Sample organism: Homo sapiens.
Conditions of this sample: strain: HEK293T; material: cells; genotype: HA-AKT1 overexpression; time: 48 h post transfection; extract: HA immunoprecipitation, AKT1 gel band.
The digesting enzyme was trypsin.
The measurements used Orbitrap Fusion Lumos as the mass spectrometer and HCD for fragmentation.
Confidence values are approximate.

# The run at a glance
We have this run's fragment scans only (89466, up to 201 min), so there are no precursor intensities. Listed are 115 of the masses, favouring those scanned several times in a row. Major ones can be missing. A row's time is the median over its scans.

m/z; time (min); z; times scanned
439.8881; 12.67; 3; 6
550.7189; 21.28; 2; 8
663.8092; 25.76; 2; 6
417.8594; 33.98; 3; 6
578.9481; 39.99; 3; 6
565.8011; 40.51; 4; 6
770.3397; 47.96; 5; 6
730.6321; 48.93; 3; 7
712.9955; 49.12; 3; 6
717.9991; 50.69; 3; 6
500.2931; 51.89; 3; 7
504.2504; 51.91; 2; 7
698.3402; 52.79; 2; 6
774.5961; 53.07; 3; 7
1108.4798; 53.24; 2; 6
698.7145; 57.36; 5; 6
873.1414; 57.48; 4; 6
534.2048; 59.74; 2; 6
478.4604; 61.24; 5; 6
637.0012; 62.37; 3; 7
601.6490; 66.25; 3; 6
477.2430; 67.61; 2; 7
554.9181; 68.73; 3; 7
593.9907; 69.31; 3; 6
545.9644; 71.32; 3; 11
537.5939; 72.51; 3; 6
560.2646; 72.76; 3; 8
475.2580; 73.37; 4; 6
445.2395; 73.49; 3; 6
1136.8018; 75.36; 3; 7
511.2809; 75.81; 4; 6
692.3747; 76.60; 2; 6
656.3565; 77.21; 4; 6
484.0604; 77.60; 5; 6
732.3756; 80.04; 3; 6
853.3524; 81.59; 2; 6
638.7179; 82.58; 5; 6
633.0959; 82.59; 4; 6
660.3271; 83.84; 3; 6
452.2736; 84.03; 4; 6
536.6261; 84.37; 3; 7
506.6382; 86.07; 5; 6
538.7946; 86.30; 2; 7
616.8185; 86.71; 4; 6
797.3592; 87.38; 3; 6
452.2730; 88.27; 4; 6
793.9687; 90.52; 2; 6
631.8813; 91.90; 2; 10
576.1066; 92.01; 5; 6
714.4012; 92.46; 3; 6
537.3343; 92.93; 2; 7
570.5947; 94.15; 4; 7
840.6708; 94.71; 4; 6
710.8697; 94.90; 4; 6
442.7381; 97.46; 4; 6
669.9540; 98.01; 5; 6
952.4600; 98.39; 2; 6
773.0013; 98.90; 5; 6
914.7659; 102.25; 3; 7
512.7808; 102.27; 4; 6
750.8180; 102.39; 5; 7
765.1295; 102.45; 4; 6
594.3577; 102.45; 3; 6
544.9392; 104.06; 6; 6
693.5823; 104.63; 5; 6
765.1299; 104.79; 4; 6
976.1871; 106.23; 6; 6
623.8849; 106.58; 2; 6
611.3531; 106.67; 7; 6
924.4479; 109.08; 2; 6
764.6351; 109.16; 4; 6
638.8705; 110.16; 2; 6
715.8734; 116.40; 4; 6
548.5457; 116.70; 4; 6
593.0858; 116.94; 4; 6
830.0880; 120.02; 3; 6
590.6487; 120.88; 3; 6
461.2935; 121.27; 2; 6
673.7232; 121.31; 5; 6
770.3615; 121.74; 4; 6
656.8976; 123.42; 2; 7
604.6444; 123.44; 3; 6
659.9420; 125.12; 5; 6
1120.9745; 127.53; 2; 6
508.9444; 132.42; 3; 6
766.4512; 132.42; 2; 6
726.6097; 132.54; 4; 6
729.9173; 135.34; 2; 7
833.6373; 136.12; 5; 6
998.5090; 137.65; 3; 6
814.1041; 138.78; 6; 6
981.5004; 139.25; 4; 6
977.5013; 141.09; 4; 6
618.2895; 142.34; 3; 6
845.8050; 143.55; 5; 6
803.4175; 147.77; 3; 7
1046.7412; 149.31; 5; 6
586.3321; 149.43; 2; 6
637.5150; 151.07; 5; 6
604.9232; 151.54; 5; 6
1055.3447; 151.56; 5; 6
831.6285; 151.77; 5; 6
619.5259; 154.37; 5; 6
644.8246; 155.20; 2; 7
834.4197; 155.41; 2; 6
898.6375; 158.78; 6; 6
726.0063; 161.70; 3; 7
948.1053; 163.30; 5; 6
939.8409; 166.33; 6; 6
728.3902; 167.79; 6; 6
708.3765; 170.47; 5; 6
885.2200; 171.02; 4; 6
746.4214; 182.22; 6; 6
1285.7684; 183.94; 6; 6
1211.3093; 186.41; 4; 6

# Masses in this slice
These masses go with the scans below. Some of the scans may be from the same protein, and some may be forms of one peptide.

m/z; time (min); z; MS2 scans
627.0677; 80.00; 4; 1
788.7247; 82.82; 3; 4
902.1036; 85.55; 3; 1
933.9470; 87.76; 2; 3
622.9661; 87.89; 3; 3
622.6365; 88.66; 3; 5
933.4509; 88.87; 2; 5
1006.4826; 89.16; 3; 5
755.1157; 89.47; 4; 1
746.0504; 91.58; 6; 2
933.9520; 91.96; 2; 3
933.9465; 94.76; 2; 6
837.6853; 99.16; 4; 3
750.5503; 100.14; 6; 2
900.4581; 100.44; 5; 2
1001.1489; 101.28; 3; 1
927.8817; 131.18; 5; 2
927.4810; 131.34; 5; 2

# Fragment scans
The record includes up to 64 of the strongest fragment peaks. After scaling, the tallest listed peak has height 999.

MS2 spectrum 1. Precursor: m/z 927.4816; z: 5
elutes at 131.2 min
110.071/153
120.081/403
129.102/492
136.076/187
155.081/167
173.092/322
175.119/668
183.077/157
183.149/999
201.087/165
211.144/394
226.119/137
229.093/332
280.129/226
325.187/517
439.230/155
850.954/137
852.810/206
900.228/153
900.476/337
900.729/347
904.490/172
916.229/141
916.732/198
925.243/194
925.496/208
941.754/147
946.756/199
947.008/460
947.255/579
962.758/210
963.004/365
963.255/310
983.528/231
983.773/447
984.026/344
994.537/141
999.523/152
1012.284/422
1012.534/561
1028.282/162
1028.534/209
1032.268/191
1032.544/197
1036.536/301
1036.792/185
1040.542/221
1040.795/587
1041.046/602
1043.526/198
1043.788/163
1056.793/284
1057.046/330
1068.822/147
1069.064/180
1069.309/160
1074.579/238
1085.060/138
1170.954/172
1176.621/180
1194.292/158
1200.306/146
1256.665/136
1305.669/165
Interpreted peaks: {"y1 +R": 175.119, "y7": 904.490, "y8 +Q": 1032.544, "y10 +C(+57.02)L": 1305.669, "y20+++": 852.810, "b2 +EA": 201.087, "b10": 1043.526, "b2-H2O": 183.077, "b3-H2O": 280.129, "a2": 173.092, "immonium F": 120.081}
Match: EAPLNNFSVAQC(+57.02)QLM(+15.99)KTERPRPNTFIIRC(+57.02)LQWTTVIER - low

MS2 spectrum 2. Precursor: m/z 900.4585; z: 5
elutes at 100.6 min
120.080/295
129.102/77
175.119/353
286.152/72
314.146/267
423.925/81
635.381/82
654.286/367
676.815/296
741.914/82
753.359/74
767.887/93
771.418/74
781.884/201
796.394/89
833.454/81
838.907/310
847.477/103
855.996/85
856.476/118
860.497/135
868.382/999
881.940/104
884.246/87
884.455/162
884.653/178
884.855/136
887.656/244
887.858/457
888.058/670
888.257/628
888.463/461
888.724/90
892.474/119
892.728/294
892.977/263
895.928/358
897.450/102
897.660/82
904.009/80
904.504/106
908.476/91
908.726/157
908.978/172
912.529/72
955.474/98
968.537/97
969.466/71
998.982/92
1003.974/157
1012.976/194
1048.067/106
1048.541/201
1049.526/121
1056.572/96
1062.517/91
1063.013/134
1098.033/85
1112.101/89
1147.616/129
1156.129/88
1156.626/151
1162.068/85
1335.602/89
Interpreted peaks: {"y1 +R": 175.119, "y7": 860.497, "y10++ +RPR": 635.381, "y10+++": 423.925, "b2 +(+27.99)-ER": 314.146, "b5 +PQD": 654.286, "b6 +V": 753.359, "b7 +D": 868.382, "b11++": 676.815, "b13++ +PL": 781.884, "b14++ +N": 838.907, "b15++ +N": 895.928, "b16++ +F": 969.466, "b17++ +S": 1012.976, "b18++ +V": 1062.517, "b19++ +A": 1098.033, "b20++ +Q": 1162.068, "y12-NH3++": 741.914, "b11-NH3": 1335.602, "b17-H2O++": 1003.974, "a2": 286.152, "precursor-CH4SO^5": 887.656, "immonium F": 120.080, "precursor-CH4SO^5 isotope": 887.858, "precursor-CH4SO^5 2nd isotope": 888.058, "precursor-CH4SO^5 3rd isotope": 888.257, "b18++ isotope": 1063.013}
Match: (+27.99)-ERPQDVDQREAPLNNFSVAQC(+57.02)QLM(+15.99)KTERPRPNTFIIR - very low

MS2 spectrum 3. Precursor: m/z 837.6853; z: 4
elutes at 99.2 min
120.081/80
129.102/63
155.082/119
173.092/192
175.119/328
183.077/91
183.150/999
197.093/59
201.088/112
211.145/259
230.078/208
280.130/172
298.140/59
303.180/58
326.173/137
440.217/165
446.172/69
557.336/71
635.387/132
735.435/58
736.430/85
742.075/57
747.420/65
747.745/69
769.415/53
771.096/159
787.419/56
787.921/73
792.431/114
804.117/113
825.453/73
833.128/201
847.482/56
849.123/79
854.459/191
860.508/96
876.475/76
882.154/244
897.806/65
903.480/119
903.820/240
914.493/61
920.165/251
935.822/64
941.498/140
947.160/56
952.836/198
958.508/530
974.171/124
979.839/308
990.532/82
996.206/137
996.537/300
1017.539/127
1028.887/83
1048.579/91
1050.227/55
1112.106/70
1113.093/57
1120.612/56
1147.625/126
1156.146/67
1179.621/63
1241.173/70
Interpreted peaks: {"y1 +R": 175.119, "y7": 860.508, "y9++ +PR": 557.336, "y10++ +R": 635.387, "y19+++": 792.431, "y20+++ +V": 825.453, "y21+++ +S": 854.459, "y22+++ +F": 903.480, "y23+++ +N": 941.498, "y26++++ +PLN": 787.419, "b2 +EA": 201.088, "b3 +P": 298.140, "y19-NH3++": 1179.621, "b2-H2O": 183.077, "b3-H2O": 280.130, "a2": 173.092, "immonium F": 120.081, "y22+++ isotope": 903.820}
Match: EAPLNNFSVAQC(+57.02)QLM(+15.99)KTERPRPNTFIIR as its M+1 isotope - very low or EAPLNN(+0.98)FSVAQC(+57.02)QLM(+15.99)KTERPRPNTFIIR - very low or EAPLN(+0.98)NFSVAQC(+57.02)QLM(+15.99)KTERPRPNTFIIR - very low or EAPLNNFSVAQC(+57.02)Q(+0.98)LM(+15.99)KTERPRPNTFIIR - very low

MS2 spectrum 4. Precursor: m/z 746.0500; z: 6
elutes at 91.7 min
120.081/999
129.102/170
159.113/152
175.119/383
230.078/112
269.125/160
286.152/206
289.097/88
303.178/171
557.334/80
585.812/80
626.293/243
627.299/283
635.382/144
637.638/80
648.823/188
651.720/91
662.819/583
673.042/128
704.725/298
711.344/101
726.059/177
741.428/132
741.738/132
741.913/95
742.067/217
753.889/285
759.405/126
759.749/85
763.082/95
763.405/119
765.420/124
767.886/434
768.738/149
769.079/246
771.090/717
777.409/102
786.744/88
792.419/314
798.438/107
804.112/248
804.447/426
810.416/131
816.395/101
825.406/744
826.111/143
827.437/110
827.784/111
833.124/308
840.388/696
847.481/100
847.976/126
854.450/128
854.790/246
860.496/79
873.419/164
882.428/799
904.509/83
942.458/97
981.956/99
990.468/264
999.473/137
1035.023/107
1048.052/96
Interpreted peaks: {"y1 +R": 175.119, "y7": 860.496, "y9++ +PR": 557.334, "y10++ +R": 635.382, "y17+++": 726.059, "y18+++ +Q": 768.738, "y19+++ +A": 792.419, "y21+++ +SV": 854.450, "b2 +ER": 286.152, "b5 +PQD": 626.293, "b7 +VD": 840.388, "b10++ +QRE": 627.299, "b11++ +A": 662.819, "b12++ +P": 711.344, "b13++ +L": 767.886, "b14++ +N(+0.98)": 825.406, "b15++ +N": 882.428, "b16+++ +F": 637.638, "b17++ +S": 999.473, "y12-H2O++": 741.428, "y12-NH3++": 741.913, "b2-NH3": 269.125, "b14-H2O++": 816.395, "b15-H2O++": 873.419, "b17-H2O++": 990.468, "int(N(+0.98)N)": 230.078, "int(QC(+57.02))": 289.097, "immonium F": 120.081, "y18+++ isotope": 769.079, "y21+++ isotope": 854.790}
Match: ERPQDVDQREAPLN(+0.98)NFSVAQC(+57.02)QLM(+15.99)KTERPRPNTFIIR - low or ERPQDVDQREAPLNN(+0.98)FSVAQC(+57.02)QLM(+15.99)KTERPRPNTFIIR - very low

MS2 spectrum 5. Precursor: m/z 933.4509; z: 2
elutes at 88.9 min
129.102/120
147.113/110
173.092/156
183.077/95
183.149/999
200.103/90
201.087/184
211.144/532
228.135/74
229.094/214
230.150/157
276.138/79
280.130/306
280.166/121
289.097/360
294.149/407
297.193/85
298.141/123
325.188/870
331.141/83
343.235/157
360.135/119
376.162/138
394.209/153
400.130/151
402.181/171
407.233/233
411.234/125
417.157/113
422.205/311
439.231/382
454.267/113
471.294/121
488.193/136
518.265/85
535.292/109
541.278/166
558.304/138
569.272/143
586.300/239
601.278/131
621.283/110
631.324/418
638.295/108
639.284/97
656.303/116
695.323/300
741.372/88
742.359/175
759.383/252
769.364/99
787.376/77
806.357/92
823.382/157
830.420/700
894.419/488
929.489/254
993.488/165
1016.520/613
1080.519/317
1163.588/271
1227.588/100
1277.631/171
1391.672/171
Interpreted peaks: {"y1 +K": 147.113, "y2 +M(+15.99)": 294.149, "y3 +L": 407.233, "y4 +Q": 535.292, "y5 +C(+57.02)": 695.323, "y6 +Q": 823.382, "y7 +A": 894.419, "y8 +V": 993.488, "y9 +S": 1080.519, "y10 +F": 1227.588, "b2 +EA": 201.087, "b3 +P": 298.141, "y1-H2O": 129.102, "y2-CH4SO": 230.150, "y2-H2O": 276.138, "y3-CH4SO": 343.235, "y4-CH4SO": 471.294, "y4-NH3": 518.265, "y5-CH4SO": 631.324, "y6-CH4SO": 759.383, "y6-NH3": 806.357, "y7-CH4SO": 830.420, "y8-CH4SO": 929.489, "y9-CH4SO": 1016.520, "y10-CH4SO": 1163.588, "y11-CH4SO": 1277.631, "y12-CH4SO": 1391.672, "b2-H2O": 183.077, "b3-H2O": 280.130, "a2": 173.092, "int(PLN)": 325.188, "int(AQC(+57.02))": 360.135, "int(NNF)": 376.162, "int(C(+57.02)QL)": 402.181, "int(QC(+57.02)Q)": 417.157, "int(PLNN)": 439.231, "int(AQC(+57.02)Q)": 488.193, "int(PLNNF)": 586.300}
Match: EAPLNNFSVAQC(+57.02)QLM(+15.99)K - high

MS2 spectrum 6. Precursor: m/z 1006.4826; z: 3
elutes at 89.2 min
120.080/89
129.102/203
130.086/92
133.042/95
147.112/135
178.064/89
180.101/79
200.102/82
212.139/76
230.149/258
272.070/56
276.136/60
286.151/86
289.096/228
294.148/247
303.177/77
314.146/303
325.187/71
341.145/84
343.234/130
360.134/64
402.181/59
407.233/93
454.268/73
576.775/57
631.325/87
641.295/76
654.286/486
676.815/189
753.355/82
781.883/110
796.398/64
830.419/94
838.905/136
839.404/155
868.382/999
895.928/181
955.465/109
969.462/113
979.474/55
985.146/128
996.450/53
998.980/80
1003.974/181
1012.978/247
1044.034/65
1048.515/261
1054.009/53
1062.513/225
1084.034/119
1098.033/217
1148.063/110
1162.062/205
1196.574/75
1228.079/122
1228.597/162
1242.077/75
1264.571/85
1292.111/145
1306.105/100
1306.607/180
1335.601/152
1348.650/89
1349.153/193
Against scan 5, this peptide measures about 1151.54 Da heavier. Recurring here: scan 5's y1, y2 and y3.
Interpreted peaks: {"y1 +K": 147.112, "y2 +M(+15.99)": 294.148, "y3 +L": 407.233, "b2 +(+27.99)-ER": 314.146, "b5 +PQD": 654.286, "b6 +V": 753.355, "b7 +D": 868.382, "b8 +Q": 996.450, "b9++ +R": 576.775, "b10++ +E": 641.295, "b11++ +A": 676.815, "b13++ +PL": 781.883, "b14++ +N": 838.905, "b15++ +N": 895.928, "b16++ +F": 969.462, "b17++ +S": 1012.978, "b18++ +V": 1062.513, "b19++ +A": 1098.033, "b20++ +Q": 1162.062, "b21++ +C(+57.02)": 1242.077, "b22++ +Q": 1306.105, "y1-H2O": 129.102, "y1-NH3": 130.086, "y2-CH4SO": 230.149, "y2-H2O": 276.136, "y3-CH4SO": 343.234, "y5-CH4SO": 631.325, "y7-CH4SO": 830.419, "b11-NH3": 1335.601, "b17-H2O++": 1003.974, "a2": 286.151, "precursor-CH4SO+++": 985.146, "int(AQ)": 200.102, "int(QC(+57.02))": 289.096, "int(PLN)": 325.187, "int(PQD)": 341.145, "int(AQC(+57.02))": 360.134, "int(C(+57.02)QL)": 402.181, "immonium F": 120.080, "immonium C(cam)": 133.042, "b14++ isotope": 839.404, "b22++ isotope": 1306.607}
Match: (+27.99)-ERPQDVDQREAPLNNFSVAQC(+57.02)QLM(+15.99)K - medium

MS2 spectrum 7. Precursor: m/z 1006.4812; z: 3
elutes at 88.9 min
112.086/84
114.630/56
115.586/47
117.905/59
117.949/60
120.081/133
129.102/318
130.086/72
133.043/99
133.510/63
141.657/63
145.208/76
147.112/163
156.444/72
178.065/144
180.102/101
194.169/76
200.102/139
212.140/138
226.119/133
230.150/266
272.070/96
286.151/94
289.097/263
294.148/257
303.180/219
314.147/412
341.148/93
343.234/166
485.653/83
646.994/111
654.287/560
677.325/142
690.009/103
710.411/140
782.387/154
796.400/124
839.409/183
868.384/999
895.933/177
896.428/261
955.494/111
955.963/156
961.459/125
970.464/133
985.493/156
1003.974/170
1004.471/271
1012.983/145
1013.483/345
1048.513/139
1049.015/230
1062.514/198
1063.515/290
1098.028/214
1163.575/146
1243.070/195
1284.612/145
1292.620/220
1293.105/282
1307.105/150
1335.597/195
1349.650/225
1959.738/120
Interpreted peaks: {"y1 +K": 147.112, "y2 +M(+15.99)": 294.148, "b2 +(+27.99)-ER": 314.147, "b5 +PQD": 654.287, "b7 +VD": 868.384, "b15++": 895.933, "b17++ +FS": 1012.983, "b18++ +V": 1062.514, "b19++ +A": 1098.028, "y1-H2O": 129.102, "y1-NH3": 130.086, "y2-CH4SO": 230.150, "y3-CH4SO": 343.234, "b11-NH3": 1335.597, "b17-H2O++": 1003.974, "b17-NH3++": 1004.471, "a2": 286.151, "int(PQD)": 341.148, "immonium R-NH3": 112.086, "immonium F": 120.081, "immonium C(cam)": 133.043, "b15++ isotope": 896.428, "b17++ isotope": 1013.483}
Match: (+27.99)-ERPQDVDQREAPLNNFSVAQC(+57.02)QLM(+15.99)K - very low

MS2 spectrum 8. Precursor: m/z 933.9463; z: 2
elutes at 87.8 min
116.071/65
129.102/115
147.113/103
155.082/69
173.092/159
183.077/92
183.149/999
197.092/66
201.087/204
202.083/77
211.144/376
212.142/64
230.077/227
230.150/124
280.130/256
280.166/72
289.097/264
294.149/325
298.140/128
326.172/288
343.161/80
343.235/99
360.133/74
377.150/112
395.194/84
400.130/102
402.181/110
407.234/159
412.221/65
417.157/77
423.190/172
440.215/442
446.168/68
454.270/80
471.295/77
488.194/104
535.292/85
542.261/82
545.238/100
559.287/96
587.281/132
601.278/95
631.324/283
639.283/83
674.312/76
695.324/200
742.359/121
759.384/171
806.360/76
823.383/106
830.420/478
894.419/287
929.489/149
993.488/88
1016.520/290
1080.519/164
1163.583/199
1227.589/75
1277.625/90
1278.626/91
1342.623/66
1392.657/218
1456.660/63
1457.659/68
Compared with scan 5, the neutral mass is about 0.99 Da heavier. Shared peaks include that scan's y3, y4, y5, y6, y7, y8, y9 and y10.
Interpreted peaks: {"y1 +K": 147.113, "y2 +M(+15.99)": 294.149, "y3 +L": 407.234, "y4 +Q": 535.292, "y5 +C(+57.02)": 695.324, "y6 +Q": 823.383, "y7 +A": 894.419, "y8 +V": 993.488, "y9 +S": 1080.519, "y10 +F": 1227.589, "y11 +N(+0.98)": 1342.623, "y12 +N": 1456.660, "b2 +EA": 201.087, "b3 +P": 298.140, "y1-H2O": 129.102, "y2-CH4SO": 230.150, "y3-CH4SO": 343.235, "y4-CH4SO": 471.295, "y5-CH4SO": 631.324, "y6-CH4SO": 759.384, "y6-NH3": 806.360, "y7-CH4SO": 830.420, "y8-CH4SO": 929.489, "y9-CH4SO": 1016.520, "y10-CH4SO": 1163.583, "y11-CH4SO": 1278.626, "y12-CH4SO": 1392.657, "b2-H2O": 183.077, "b3-H2O": 280.130, "a2": 173.092, "int(LNN(+0.98))": 343.161, "int(AQC(+57.02))": 360.133, "int(C(+57.02)QL)": 402.181, "int(QC(+57.02)Q)": 417.157, "int(PLNN(+0.98))": 440.215, "int(AQC(+57.02)Q)": 488.194, "int(PLNN(+0.98)F)": 587.281, "int(PLNN(+0.98)FS)": 674.312, "y12 isotope": 1457.659}
Match: EAPLNN(+0.98)FSVAQC(+57.02)QLM(+15.99)K - fairly high or EAPLN(+0.98)NFSVAQC(+57.02)QLM(+15.99)K - very low

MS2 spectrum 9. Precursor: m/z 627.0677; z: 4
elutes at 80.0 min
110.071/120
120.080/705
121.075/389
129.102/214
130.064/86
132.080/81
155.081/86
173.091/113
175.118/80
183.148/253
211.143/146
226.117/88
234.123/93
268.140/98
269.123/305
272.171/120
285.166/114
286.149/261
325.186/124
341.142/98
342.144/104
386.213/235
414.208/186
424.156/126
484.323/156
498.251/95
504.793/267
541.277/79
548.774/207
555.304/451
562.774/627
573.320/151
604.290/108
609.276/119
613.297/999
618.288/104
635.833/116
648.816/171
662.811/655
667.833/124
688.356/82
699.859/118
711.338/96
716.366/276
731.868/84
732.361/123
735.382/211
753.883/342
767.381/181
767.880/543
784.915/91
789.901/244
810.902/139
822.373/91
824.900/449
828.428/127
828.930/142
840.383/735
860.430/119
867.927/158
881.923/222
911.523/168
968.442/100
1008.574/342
Interpreted peaks: {"y1 +R": 175.118, "y2 +P": 272.171, "y10++": 667.833, "y11++ +Q": 731.868, "y12++ +A": 767.381, "y14++ +SV": 860.430, "y10-CH4SO++": 635.833, "y11-CH4SO++": 699.859, "y12-CH4SO++": 735.382, "y14-CH4SO++": 828.428, "a2": 173.091, "immonium F": 120.080, "y14-CH4SO++ isotope": 828.930}
Match: EAPLNNFSVAQC(+57.02)QLM(+15.99)KTERPR - fairly high

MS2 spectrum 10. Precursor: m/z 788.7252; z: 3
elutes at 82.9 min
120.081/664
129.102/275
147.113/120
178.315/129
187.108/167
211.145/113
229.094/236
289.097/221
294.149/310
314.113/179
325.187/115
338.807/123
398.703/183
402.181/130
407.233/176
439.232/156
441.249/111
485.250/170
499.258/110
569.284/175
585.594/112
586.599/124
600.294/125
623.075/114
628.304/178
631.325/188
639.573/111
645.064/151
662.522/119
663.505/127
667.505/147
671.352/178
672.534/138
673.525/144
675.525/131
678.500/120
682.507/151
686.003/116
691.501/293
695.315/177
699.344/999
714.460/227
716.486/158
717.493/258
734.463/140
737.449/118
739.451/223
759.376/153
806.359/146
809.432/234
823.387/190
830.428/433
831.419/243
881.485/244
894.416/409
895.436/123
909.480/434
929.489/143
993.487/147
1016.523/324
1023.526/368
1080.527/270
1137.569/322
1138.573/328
Against scan 5, the neutral mass is about 498.27 Da heavier. Recurring here: scan 5's y1, y2, y3, y6, y7, y8 and y9. Moved by the same mass: scan 5's b2 to 699.344 (b6 here).
Interpreted peaks: {"y1 +K": 147.113, "y2 +M(+15.99)": 294.149, "y3 +L": 407.233, "y6 +QC(+57.02)Q": 823.387, "y7 +A": 894.416, "y8 +V": 993.487, "y9 +S": 1080.527, "b5": 628.304, "b6 +A": 699.344, "b7++ +P": 398.703, "b8 +L": 909.480, "b9 +N": 1023.526, "b10 +N": 1137.569, "b10++": 569.284, "y1-H2O": 129.102, "y5-CH4SO": 631.325, "y6-NH3": 806.359, "y8-CH4SO": 929.489, "y9-CH4SO": 1016.523, "a2": 187.108, "a6": 671.352, "a8": 881.485, "int(PL)": 211.145, "int(NN)": 229.094, "int(QC(+57.02))": 289.097, "int(PLN)": 325.187, "int(C(+57.02)QL)": 402.181, "int(PLNN)": 439.232, "int(QREA)": 485.250, "immonium F": 120.081, "b10 isotope": 1138.573}
Match: VDQREAPLNNFSVAQC(+57.02)QLM(+15.99)K - high

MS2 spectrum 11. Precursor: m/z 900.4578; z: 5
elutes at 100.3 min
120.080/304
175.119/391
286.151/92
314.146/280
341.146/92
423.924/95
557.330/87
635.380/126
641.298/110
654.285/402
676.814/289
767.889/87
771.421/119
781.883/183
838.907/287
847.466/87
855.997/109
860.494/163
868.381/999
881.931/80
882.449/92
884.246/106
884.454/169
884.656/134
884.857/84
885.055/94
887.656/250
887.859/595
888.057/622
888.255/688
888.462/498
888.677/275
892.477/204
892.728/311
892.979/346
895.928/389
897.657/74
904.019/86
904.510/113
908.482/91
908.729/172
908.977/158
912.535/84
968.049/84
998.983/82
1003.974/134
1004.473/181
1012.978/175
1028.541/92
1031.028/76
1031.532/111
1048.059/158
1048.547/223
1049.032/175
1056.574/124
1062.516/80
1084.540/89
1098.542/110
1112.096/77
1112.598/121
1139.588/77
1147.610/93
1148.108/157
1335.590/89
Interpreted peaks: {"y1 +R": 175.119, "y7": 860.494, "y9++ +PR": 557.330, "y10++ +R": 635.380, "y10+++": 423.924, "b2 +(+27.99)-ER": 314.146, "b5 +PQD": 654.285, "b7 +VD": 868.381, "b10++ +QRE": 641.298, "b11++ +A": 676.814, "b13++ +PL": 781.883, "b14++ +N": 838.907, "b15++ +N": 895.928, "b17++ +FS": 1012.978, "b18++ +V": 1062.516, "b11-NH3": 1335.590, "b17-H2O++": 1003.974, "a2": 286.151, "precursor-CH4SO^5": 887.656, "int(PQD)": 341.146, "immonium F": 120.080, "precursor-CH4SO^5 isotope": 887.859, "precursor-CH4SO^5 2nd isotope": 888.057, "precursor-CH4SO^5 3rd isotope": 888.255, "b17-H2O++ isotope": 1004.473}
Match: (+27.99)-ERPQDVDQREAPLNNFSVAQC(+57.02)QLM(+15.99)KTERPRPNTFIIR - very low

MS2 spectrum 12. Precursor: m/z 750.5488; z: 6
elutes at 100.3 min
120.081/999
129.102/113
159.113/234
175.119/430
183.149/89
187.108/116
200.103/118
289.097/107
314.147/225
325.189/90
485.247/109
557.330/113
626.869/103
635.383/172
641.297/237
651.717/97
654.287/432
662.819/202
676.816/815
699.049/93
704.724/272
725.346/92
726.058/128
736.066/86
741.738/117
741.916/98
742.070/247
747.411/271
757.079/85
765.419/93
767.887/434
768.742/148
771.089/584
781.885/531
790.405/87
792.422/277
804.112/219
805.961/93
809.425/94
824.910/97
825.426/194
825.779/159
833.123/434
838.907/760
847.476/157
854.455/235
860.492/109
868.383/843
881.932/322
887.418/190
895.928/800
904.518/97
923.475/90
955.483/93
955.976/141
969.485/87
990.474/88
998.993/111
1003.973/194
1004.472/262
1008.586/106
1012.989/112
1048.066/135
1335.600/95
Interpreted peaks: {"y1 +R": 175.119, "y9++": 557.330, "y10++ +R": 635.383, "y17+++": 726.058, "y18+++ +Q": 768.742, "y19+++ +A": 792.422, "y21+++ +SV": 854.455, "b2 +(+27.99)-ER": 314.147, "b5 +PQD": 654.287, "b7 +VD": 868.383, "b10++ +QRE": 641.297, "b11++ +A": 676.816, "b12++ +P": 725.346, "b13++ +L": 781.885, "b14++ +N": 838.907, "b15++ +N": 895.928, "y10-NH3++": 626.869, "y12-NH3++": 741.916, "y13-NH3++": 805.961, "b11-NH3": 1335.600, "b15-NH3++": 887.418, "b17-H2O++": 1003.973, "b17-NH3++": 1004.472, "int(SV-CO)": 159.113, "int(SV)": 187.108, "int(AQ)": 200.103, "int(QC(+57.02))": 289.097, "int(PLN)": 325.189, "int(QREA)": 485.247, "immonium F": 120.081}
Match: (+27.99)-ERPQDVDQREAPLNNFSVAQC(+57.02)QLM(+15.99)KTERPRPNTFIIR - medium

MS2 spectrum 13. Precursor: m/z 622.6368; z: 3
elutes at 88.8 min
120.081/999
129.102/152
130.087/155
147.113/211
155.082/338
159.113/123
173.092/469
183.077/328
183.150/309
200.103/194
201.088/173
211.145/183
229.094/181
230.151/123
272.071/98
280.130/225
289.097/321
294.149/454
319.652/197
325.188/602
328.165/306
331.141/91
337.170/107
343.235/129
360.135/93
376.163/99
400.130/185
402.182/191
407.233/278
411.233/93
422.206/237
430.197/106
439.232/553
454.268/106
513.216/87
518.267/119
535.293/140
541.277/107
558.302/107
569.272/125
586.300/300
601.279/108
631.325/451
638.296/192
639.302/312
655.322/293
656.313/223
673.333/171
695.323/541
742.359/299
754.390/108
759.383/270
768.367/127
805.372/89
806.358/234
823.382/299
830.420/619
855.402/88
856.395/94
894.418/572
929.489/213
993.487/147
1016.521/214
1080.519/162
Same neutral mass as scan 5, in a different charge state and at about the same time. The peaks in common include that scan's y2, y3, y4, y5, y6, y7, y8 and y9.
Interpreted peaks: {"y1 +K": 147.113, "y2 +M(+15.99)": 294.149, "y3 +L": 407.233, "y4 +Q": 535.293, "y5 +C(+57.02)": 695.323, "y6 +Q": 823.382, "y7 +A": 894.418, "y8 +V": 993.487, "y9 +S": 1080.519, "b2 +EA": 201.088, "y1-H2O": 129.102, "y1-NH3": 130.087, "y2-CH4SO": 230.151, "y3-CH4SO": 343.235, "y4-NH3": 518.267, "y5-CH4SO": 631.325, "y6-CH4SO": 759.383, "y6-NH3": 806.358, "y7-CH4SO": 830.420, "y8-CH4SO": 929.489, "y9-CH4SO": 1016.521, "b2-H2O": 183.077, "b3-H2O": 280.130, "b7-H2O": 768.367, "b8-H2O": 855.402, "a2": 173.092, "int(PL-CO)": 183.150, "int(AQ)": 200.103, "int(PL)": 211.145, "int(NN)": 229.094, "int(QC(+57.02))": 289.097, "int(PLN)": 325.188, "int(AQC(+57.02))": 360.135, "int(NNF)": 376.163, "int(C(+57.02)QL)": 402.182, "int(PLNN)": 439.232, "int(PLNNF)": 586.300, "int(PLNNFS)": 673.333, "immonium F": 120.081}
Match: EAPLNNFSVAQC(+57.02)QLM(+15.99)K - high

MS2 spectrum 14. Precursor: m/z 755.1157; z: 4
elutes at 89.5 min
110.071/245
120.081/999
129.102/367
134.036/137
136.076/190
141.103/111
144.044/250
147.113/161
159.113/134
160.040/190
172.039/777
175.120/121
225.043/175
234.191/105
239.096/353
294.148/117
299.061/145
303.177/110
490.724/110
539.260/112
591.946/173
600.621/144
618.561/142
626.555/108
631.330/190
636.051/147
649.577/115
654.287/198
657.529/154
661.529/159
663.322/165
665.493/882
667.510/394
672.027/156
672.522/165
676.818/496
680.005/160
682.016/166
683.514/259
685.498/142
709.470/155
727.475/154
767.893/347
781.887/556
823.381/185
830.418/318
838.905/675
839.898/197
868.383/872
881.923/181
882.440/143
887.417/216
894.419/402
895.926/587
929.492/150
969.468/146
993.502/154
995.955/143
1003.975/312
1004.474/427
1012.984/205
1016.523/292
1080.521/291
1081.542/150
Compared with scan 10, the neutral mass is about 653.28 Da heavier. Recurring here: that scan's y1, y2, y6, y7, y8 and y9. Moved by the same mass, divided by the ion's charge: scan 10's b10++ to 895.926 (b15++ here).
Interpreted peaks: {"y1 +K": 147.113, "y2 +M(+15.99)": 294.148, "y6": 823.381, "y7 +A": 894.419, "y8 +V": 993.502, "y9 +S": 1080.521, "b4": 539.260, "b5 +D": 654.287, "b7 +VD": 868.383, "b11++": 676.818, "b13++ +PL": 781.887, "b14++ +N": 838.905, "b15++ +N": 895.926, "b16++ +F": 969.468, "b17++ +S": 1012.984, "y1-H2O": 129.102, "y5-CH4SO": 631.330, "y7-CH4SO": 830.418, "y8-CH4SO": 929.492, "y9-CH4SO": 1016.523, "b15-NH3++": 887.417, "b17-H2O++": 1003.975, "b17-NH3++": 1004.474, "immonium F": 120.081}
Match: (+27.99)-ERPQDVDQREAPLNNFSVAQC(+57.02)QLM(+15.99)K - medium

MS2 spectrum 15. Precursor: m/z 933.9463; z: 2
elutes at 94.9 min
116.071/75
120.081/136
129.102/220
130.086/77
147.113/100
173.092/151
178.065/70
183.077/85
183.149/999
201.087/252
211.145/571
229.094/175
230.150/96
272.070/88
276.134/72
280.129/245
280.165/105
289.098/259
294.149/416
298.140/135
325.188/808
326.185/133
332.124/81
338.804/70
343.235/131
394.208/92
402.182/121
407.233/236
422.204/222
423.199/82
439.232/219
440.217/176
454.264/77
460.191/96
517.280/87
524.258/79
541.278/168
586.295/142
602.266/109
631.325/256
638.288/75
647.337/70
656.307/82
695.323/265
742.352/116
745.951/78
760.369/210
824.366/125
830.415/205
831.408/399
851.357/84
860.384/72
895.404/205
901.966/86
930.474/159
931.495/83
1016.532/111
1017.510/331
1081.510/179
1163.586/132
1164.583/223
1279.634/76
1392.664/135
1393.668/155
The same precursor as scan 8, but 7 min later. A modification may sit on another residue here, which would move the fragments between the two sites. Recurring here: that scan's b2, b3, y1, y2, y3 and y5.
Interpreted peaks: {"y1 +K": 147.113, "y2 +M(+15.99)": 294.149, "y3 +L": 407.233, "y5 +C(+57.02)Q": 695.323, "y6 +Q(+0.98)": 824.366, "y7 +A": 895.404, "y9 +SV": 1081.510, "b2 +EA": 201.087, "b3 +P": 298.140, "y1-H2O": 129.102, "y1-NH3": 130.086, "y2-CH4SO": 230.150, "y3-CH4SO": 343.235, "y4-H2O": 517.280, "y5-CH4SO": 631.325, "y6-CH4SO": 760.369, "y7-CH4SO": 831.408, "y8-CH4SO": 930.474, "y9-CH4SO": 1017.510, "y12-CH4SO": 1392.664, "b2-H2O": 183.077, "b3-H2O": 280.129, "a2": 173.092, "int(PLN)": 325.188, "int(C(+57.02)QL)": 402.182, "int(PLNN)": 439.232, "immonium F": 120.081, "y12-CH4SO isotope": 1393.668}
Match: EAPLNNFSVAQ(+0.98)C(+57.02)QLM(+15.99)K - high

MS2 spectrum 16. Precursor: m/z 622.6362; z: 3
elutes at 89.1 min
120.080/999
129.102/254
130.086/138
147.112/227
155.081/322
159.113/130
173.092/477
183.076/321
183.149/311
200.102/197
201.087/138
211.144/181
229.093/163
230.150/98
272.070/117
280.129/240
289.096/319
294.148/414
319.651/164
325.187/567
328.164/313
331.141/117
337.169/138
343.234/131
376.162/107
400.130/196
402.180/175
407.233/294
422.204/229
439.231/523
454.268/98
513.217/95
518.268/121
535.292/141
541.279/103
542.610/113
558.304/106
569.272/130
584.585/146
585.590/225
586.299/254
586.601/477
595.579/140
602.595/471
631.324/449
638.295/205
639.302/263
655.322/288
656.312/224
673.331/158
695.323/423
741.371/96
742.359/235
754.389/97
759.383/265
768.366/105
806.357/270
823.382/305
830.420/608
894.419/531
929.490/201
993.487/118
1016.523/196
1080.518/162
Same neutral mass as scan 5, at another charge and at about the same time. The peaks in common include scan 5's y2, y3, y4, y5, y6, y7, y8 and y9.
Interpreted peaks: {"y1 +K": 147.112, "y2 +M(+15.99)": 294.148, "y3 +L": 407.233, "y4 +Q": 535.292, "y5 +C(+57.02)": 695.323, "y6 +Q": 823.382, "y7 +A": 894.419, "y8 +V": 993.487, "y9 +S": 1080.518, "b2 +EA": 201.087, "y1-H2O": 129.102, "y1-NH3": 130.086, "y2-CH4SO": 230.150, "y3-CH4SO": 343.234, "y4-NH3": 518.268, "y5-CH4SO": 631.324, "y6-CH4SO": 759.383, "y6-NH3": 806.357, "y7-CH4SO": 830.420, "y8-CH4SO": 929.490, "y9-CH4SO": 1016.523, "b2-H2O": 183.076, "b3-H2O": 280.129, "b7-H2O": 768.366, "a2": 173.092, "int(PLN)": 325.187, "int(NNF)": 376.162, "int(C(+57.02)QL)": 402.180, "int(PLNN)": 439.231, "int(PLNNF)": 586.299, "int(PLNNFS)": 673.331, "immonium F": 120.080}
Match: EAPLNNFSVAQC(+57.02)QLM(+15.99)K - high

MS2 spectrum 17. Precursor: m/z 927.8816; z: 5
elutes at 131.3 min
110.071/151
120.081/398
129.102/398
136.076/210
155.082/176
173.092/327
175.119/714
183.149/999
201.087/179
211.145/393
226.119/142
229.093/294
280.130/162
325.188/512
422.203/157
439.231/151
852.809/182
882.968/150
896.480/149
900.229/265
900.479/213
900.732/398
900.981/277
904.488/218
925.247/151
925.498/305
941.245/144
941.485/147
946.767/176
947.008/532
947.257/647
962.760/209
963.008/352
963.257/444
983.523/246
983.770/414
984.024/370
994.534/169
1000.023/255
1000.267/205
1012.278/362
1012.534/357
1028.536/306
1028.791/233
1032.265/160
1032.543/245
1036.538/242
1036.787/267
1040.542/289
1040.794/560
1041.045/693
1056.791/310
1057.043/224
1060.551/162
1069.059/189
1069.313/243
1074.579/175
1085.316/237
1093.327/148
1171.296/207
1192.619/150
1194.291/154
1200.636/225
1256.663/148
Interpreted peaks: {"y1 +R": 175.119, "y7": 904.488, "y8 +Q": 1032.543, "y19++": 1200.636, "y20+++ +R": 852.809, "b2 +EA": 201.087, "b3-H2O": 280.130, "a2": 173.092, "immonium F": 120.081}
Match: EAPLNNFSVAQC(+57.02)QLM(+15.99)KTERPRPNTFIIRC(+57.02)LQWTTVIER as its M+2 isotope - very low or EAPLNNFSVAQC(+57.02)QLM(+15.99)KTERPRPN(+0.98)TFIIRC(+57.02)LQWTTVIER as its M+1 isotope - very low or EAPLN(+0.98)NFSVAQC(+57.02)QLM(+15.99)KTERPRPNTFIIRC(+57.02)LQWTTVIER as its M+1 isotope - very low or EAPLNN(+0.98)FSVAQC(+57.02)QLM(+15.99)KTERPRPNTFIIRC(+57.02)LQWTTVIER as its M+1 isotope - very low

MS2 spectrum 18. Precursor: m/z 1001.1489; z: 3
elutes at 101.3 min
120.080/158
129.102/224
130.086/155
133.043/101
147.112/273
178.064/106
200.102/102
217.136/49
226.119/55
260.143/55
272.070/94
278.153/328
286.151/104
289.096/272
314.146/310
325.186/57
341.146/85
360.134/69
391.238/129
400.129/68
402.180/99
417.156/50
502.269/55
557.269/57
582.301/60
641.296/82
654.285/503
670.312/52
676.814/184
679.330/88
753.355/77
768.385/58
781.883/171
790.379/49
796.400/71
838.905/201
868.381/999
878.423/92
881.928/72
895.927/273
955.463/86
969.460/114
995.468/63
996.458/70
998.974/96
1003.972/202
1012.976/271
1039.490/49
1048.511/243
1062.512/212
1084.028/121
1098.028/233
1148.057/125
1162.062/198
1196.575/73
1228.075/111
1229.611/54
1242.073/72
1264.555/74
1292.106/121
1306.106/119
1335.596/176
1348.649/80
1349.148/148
Interpreted peaks: {"y1 +K": 147.112, "y2 +M": 278.153, "y3 +L": 391.238, "y5 +C(+57.02)Q": 679.330, "y7 +AQ": 878.423, "b2 +(+27.99)-ER": 314.146, "b5 +PQD": 654.285, "b6 +V": 753.355, "b7 +D": 868.381, "b10++ +QRE": 641.296, "b11++ +A": 676.814, "b13++ +PL": 781.883, "b14++ +N": 838.905, "b15++ +N": 895.927, "b16++ +F": 969.460, "b17++ +S": 1012.976, "b18++ +V": 1062.512, "b19++ +A": 1098.028, "b20++ +Q": 1162.062, "b21++ +C(+57.02)": 1242.073, "b22++ +Q": 1306.106, "y1-H2O": 129.102, "y1-NH3": 130.086, "y2-H2O": 260.143, "y4-NH3": 502.269, "b10-NH3": 1264.555, "b11-NH3": 1335.596, "b17-H2O++": 1003.972, "a2": 286.151, "precursor-NH3+++": 995.468, "int(AQ)": 200.102, "int(PQ)": 226.119, "int(QC(+57.02))": 289.096, "int(PLN)": 325.186, "int(PQD)": 341.146, "int(AQC(+57.02))": 360.134, "int(C(+57.02)QL)": 402.180, "int(QC(+57.02)Q)": 417.156, "immonium F": 120.080, "immonium C(cam)": 133.043}
Match: (+27.99)-ERPQDVDQREAPLNNFSVAQC(+57.02)QLMK - medium

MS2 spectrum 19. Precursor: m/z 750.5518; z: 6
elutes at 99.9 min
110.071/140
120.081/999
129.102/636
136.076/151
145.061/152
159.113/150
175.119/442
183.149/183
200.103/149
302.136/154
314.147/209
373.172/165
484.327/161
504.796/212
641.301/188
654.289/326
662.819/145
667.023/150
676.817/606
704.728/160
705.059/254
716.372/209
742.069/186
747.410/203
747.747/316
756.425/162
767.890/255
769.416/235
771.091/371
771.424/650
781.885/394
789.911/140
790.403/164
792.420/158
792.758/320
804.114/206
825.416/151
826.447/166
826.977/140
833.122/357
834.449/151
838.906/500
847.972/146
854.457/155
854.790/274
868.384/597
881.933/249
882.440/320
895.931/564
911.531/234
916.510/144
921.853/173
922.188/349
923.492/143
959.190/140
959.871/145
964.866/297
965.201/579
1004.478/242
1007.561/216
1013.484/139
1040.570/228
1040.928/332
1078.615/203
Interpreted peaks: {"y1 +R": 175.119, "y19+++": 792.420, "y21+++ +SV": 854.457, "b2 +(+27.99)-ER": 314.147, "b5 +PQD": 654.289, "b7 +VD": 868.384, "b10++ +QRE": 641.301, "b11++ +A": 676.817, "b13++ +PL": 781.885, "b14++ +N": 838.906, "b15++ +N": 895.931, "immonium F": 120.081, "y19+++ isotope": 792.758, "y21+++ isotope": 854.790}
Match: (+27.99)-ERPQDVDQREAPLNNFSVAQC(+57.02)QLM(+15.99)KTERPRPNTFIIR - very low

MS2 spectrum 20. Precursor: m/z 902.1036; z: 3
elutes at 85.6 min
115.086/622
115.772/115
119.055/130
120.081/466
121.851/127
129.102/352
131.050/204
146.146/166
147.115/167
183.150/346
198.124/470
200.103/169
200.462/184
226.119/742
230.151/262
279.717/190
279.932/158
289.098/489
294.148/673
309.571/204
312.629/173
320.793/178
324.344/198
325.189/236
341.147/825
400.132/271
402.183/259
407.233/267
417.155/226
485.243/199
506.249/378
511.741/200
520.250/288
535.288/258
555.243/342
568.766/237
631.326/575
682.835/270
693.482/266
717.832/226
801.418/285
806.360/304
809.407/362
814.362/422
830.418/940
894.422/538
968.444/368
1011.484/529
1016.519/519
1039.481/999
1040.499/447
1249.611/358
Compared with scan 10, the neutral mass is about 340.14 Da heavier. Recurring here: that scan's y1, y2, y3 and y7. Shifted by that mass, divided by the ion's charge: that scan's b5 to 968.444 (b8 here), b6 to 1039.481 (b9 here), b7++ to 568.766 (b10++ here), b8 to 1249.611 (b11 here).
Interpreted peaks: {"y1 +K": 147.115, "y2 +M(+15.99)": 294.148, "y3 +L": 407.233, "y4 +Q": 535.288, "y7 +AQC(+57.02)": 894.422, "y17++": 1011.484, "b2 +PQ": 226.119, "b3 +D": 341.147, "b5 +VD": 555.243, "b8 +QRE": 968.444, "b9 +A": 1039.481, "b9++": 520.250, "b10++ +P": 568.766, "b11 +L": 1249.611, "y1-H2O": 129.102, "y2-CH4SO": 230.151, "y5-CH4SO": 631.326, "y6-NH3": 806.360, "y7-CH4SO": 830.418, "y9-CH4SO": 1016.519, "a2": 198.124, "int(AQ)": 200.103, "int(QC(+57.02))": 289.098, "int(PLN)": 325.189, "int(C(+57.02)QL)": 402.183, "int(QC(+57.02)Q)": 417.155, "immonium F": 120.081}
Match: PQDVDQREAPLNNFSVAQC(+57.02)QLM(+15.99)K - high

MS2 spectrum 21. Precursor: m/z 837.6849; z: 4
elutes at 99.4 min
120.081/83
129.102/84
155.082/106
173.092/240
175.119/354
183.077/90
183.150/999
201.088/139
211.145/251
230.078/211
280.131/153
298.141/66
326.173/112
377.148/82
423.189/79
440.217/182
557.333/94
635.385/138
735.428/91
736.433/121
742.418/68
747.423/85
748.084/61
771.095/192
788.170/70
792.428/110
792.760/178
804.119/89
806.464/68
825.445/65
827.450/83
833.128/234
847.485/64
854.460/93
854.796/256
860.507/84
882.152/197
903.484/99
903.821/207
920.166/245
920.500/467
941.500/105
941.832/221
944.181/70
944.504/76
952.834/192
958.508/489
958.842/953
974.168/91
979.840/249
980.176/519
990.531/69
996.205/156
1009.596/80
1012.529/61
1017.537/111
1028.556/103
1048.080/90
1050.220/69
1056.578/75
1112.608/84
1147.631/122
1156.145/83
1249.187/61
Interpreted peaks: {"y1 +R": 175.119, "y7": 860.507, "y9++ +PR": 557.333, "y10++ +R": 635.385, "y19+++": 792.428, "y20+++ +V": 825.445, "y21+++ +S": 854.460, "y22+++ +F": 903.484, "y23+++ +N": 941.500, "y24+++ +N(+0.98)": 979.840, "y25+++ +L": 1017.537, "b2 +EA": 201.088, "b3 +P": 298.141, "b2-H2O": 183.077, "b3-H2O": 280.131, "a2": 173.092, "int(PLN(+0.98))": 326.173, "int(N(+0.98)NF)": 377.148, "int(PLN(+0.98)N)": 440.217, "immonium F": 120.081, "y19+++ isotope": 792.760, "y21+++ isotope": 854.796, "y22+++ isotope": 903.821, "y23+++ isotope": 941.832, "y24+++ isotope": 980.176}
Match: EAPLN(+0.98)NFSVAQC(+57.02)QLM(+15.99)KTERPRPNTFIIR - very low or EAPLNN(+0.98)FSVAQC(+57.02)QLM(+15.99)KTERPRPNTFIIR - very low or EAPLNNFSVAQC(+57.02)QLM(+15.99)KTERPRPNTFIIR as its M+1 isotope - very low or EAPLNNFSVAQ(+0.98)C(+57.02)QLM(+15.99)KTERPRPNTFIIR - very low

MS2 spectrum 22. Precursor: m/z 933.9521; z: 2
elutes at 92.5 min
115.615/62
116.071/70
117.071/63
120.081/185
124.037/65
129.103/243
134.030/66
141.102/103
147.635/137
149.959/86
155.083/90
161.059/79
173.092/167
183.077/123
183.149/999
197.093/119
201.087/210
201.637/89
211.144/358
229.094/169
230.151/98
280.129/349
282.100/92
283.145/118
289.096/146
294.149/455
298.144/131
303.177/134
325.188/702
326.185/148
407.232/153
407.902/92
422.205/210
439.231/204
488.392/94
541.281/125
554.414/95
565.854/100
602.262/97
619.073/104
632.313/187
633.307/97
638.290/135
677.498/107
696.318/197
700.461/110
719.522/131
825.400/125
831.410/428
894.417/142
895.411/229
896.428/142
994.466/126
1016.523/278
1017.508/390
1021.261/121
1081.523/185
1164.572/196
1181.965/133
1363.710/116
Same precursor as scan 8, but 5 min later. A modification may sit on another residue here, which would move the fragments between the two sites. Shared peaks include scan 8's b2, b3, y2 and y3.
Interpreted peaks: {"y2 +M(+15.99)K": 294.149, "y3 +L": 407.232, "y5 +C(+57.02)Q(+0.98)": 696.318, "y7 +AQ": 895.411, "y8 +V": 994.466, "y9 +S": 1081.523, "b2 +EA": 201.087, "b3 +P": 298.144, "y1-H2O": 129.103, "y2-CH4SO": 230.151, "y5-CH4SO": 632.313, "y7-CH4SO": 831.410, "y9-CH4SO": 1017.508, "y10-CH4SO": 1164.572, "y14-NH3++": 825.400, "b2-H2O": 183.077, "b3-H2O": 280.129, "a2": 173.092, "int(PLN)": 325.188, "int(PLNN)": 439.231, "immonium F": 120.081}
Match: EAPLNNFSVAQC(+57.02)Q(+0.98)LM(+15.99)K - medium or EAPLNNFSVAQC(+57.02)QLM(+15.99)K as its M+1 isotope - very low

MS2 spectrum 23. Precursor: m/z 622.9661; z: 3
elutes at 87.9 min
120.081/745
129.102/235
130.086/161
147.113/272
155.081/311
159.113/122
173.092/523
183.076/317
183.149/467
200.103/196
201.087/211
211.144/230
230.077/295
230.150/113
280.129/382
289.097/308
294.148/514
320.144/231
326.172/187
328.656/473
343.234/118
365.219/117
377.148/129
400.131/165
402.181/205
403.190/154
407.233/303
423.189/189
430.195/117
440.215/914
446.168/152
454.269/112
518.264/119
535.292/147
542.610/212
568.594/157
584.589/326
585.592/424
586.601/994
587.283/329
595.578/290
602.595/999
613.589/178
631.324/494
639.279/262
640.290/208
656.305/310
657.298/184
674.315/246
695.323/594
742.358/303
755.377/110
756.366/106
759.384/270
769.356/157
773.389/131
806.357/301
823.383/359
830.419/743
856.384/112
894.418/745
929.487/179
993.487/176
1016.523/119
The same neutral mass as scan 8, in a different charge state and at about the same time. Recurring here: scan 8's y1, y2, y3, y4, y5, y6, y7 and y8.
Interpreted peaks: {"y1 +K": 147.113, "y2 +M(+15.99)": 294.148, "y3 +L": 407.233, "y4 +Q": 535.292, "y5 +C(+57.02)": 695.323, "y6 +Q": 823.383, "y7 +A": 894.418, "y8 +V": 993.487, "b2 +EA": 201.087, "b6": 640.290, "y1-H2O": 129.102, "y1-NH3": 130.086, "y2-CH4SO": 230.150, "y3-CH4SO": 343.234, "y4-NH3": 518.264, "y5-CH4SO": 631.324, "y6-CH4SO": 759.384, "y6-NH3": 806.357, "y7-CH4SO": 830.419, "y8-CH4SO": 929.487, "y9-CH4SO": 1016.523, "b2-H2O": 183.076, "b3-H2O": 280.129, "b7-H2O": 769.356, "b8-H2O": 856.384, "a2": 173.092, "int(NN(+0.98)F)": 377.148, "int(C(+57.02)QL)": 402.181, "int(PLNN(+0.98))": 440.215, "int(PLNN(+0.98)F)": 587.283, "int(PLNN(+0.98)FS)": 674.315, "immonium F": 120.081}
Match: EAPLNN(+0.98)FSVAQC(+57.02)QLM(+15.99)K - low or EAPLN(+0.98)NFSVAQC(+57.02)QLM(+15.99)K - very low

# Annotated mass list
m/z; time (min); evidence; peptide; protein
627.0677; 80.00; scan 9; EAPLNNFSVAQC(+57.02)QLM(+15.99)KTERPR; AKT1
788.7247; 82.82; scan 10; VDQREAPLNNFSVAQC(+57.02)QLM(+15.99)K; AKT1
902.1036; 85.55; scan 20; PQDVDQREAPLNNFSVAQC(+57.02)QLM(+15.99)K; AKT1
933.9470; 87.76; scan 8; EAPLNN(+0.98)FSVAQC(+57.02)QLM(+15.99)K (site uncertain); AKT1
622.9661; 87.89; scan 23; EAPLNN(+0.98)FSVAQC(+57.02)QLM(+15.99)K (site uncertain); AKT1
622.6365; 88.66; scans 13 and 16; EAPLNNFSVAQC(+57.02)QLM(+15.99)K; AKT1
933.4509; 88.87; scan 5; EAPLNNFSVAQC(+57.02)QLM(+15.99)K; AKT1
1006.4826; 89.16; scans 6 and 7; (+27.99)-ERPQDVDQREAPLNNFSVAQC(+57.02)QLM(+15.99)K (uncertain); AKT1, if the peptide is right
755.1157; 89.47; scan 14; (+27.99)-ERPQDVDQREAPLNNFSVAQC(+57.02)QLM(+15.99)K (uncertain); AKT1, if the peptide is right
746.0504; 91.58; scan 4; ERPQDVDQREAPLN(+0.98)NFSVAQC(+57.02)QLM(+15.99)KTERPRPNTFIIR (site uncertain); AKT1
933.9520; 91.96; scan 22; EAPLNNFSVAQC(+57.02)Q(+0.98)LM(+15.99)K (uncertain); AKT1
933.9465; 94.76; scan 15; EAPLNNFSVAQ(+0.98)C(+57.02)QLM(+15.99)K; AKT1
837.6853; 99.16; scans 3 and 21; EAPLNNFSVAQC(+57.02)QLM(+15.99)KTERPRPNTFIIR as its M+1 isotope (only a guess); AKT1, if the peptide is right
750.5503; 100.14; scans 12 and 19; (+27.99)-ERPQDVDQREAPLNNFSVAQC(+57.02)QLM(+15.99)KTERPRPNTFIIR (uncertain); AKT1, if the peptide is right
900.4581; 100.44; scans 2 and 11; (+27.99)-ERPQDVDQREAPLNNFSVAQC(+57.02)QLM(+15.99)KTERPRPNTFIIR (only a guess); AKT1, if the peptide is right
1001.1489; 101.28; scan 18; (+27.99)-ERPQDVDQREAPLNNFSVAQC(+57.02)QLMK (uncertain); AKT1, if the peptide is right
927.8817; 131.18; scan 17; EAPLNNFSVAQC(+57.02)QLM(+15.99)KTERPRPNTFIIRC(+57.02)LQWTTVIER as its M+2 isotope (only a guess); AKT1, if the peptide is right
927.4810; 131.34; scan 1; EAPLNNFSVAQC(+57.02)QLM(+15.99)KTERPRPNTFIIRC(+57.02)LQWTTVIER (uncertain); AKT1, if the peptide is right

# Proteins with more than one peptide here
- Scans 4, 5, 8, 9, 10, 13, 15, 16, 20, 21, 22 and 23: 6 peptides of RAC-alpha serine/threonine-protein kinase (AKT1, P31749). These scans cover residues 40-76 of its 480 residues. Scans 1, 2, 3, 6, 7, 11, 12, 14, 17, 18 and 19 may belong here too.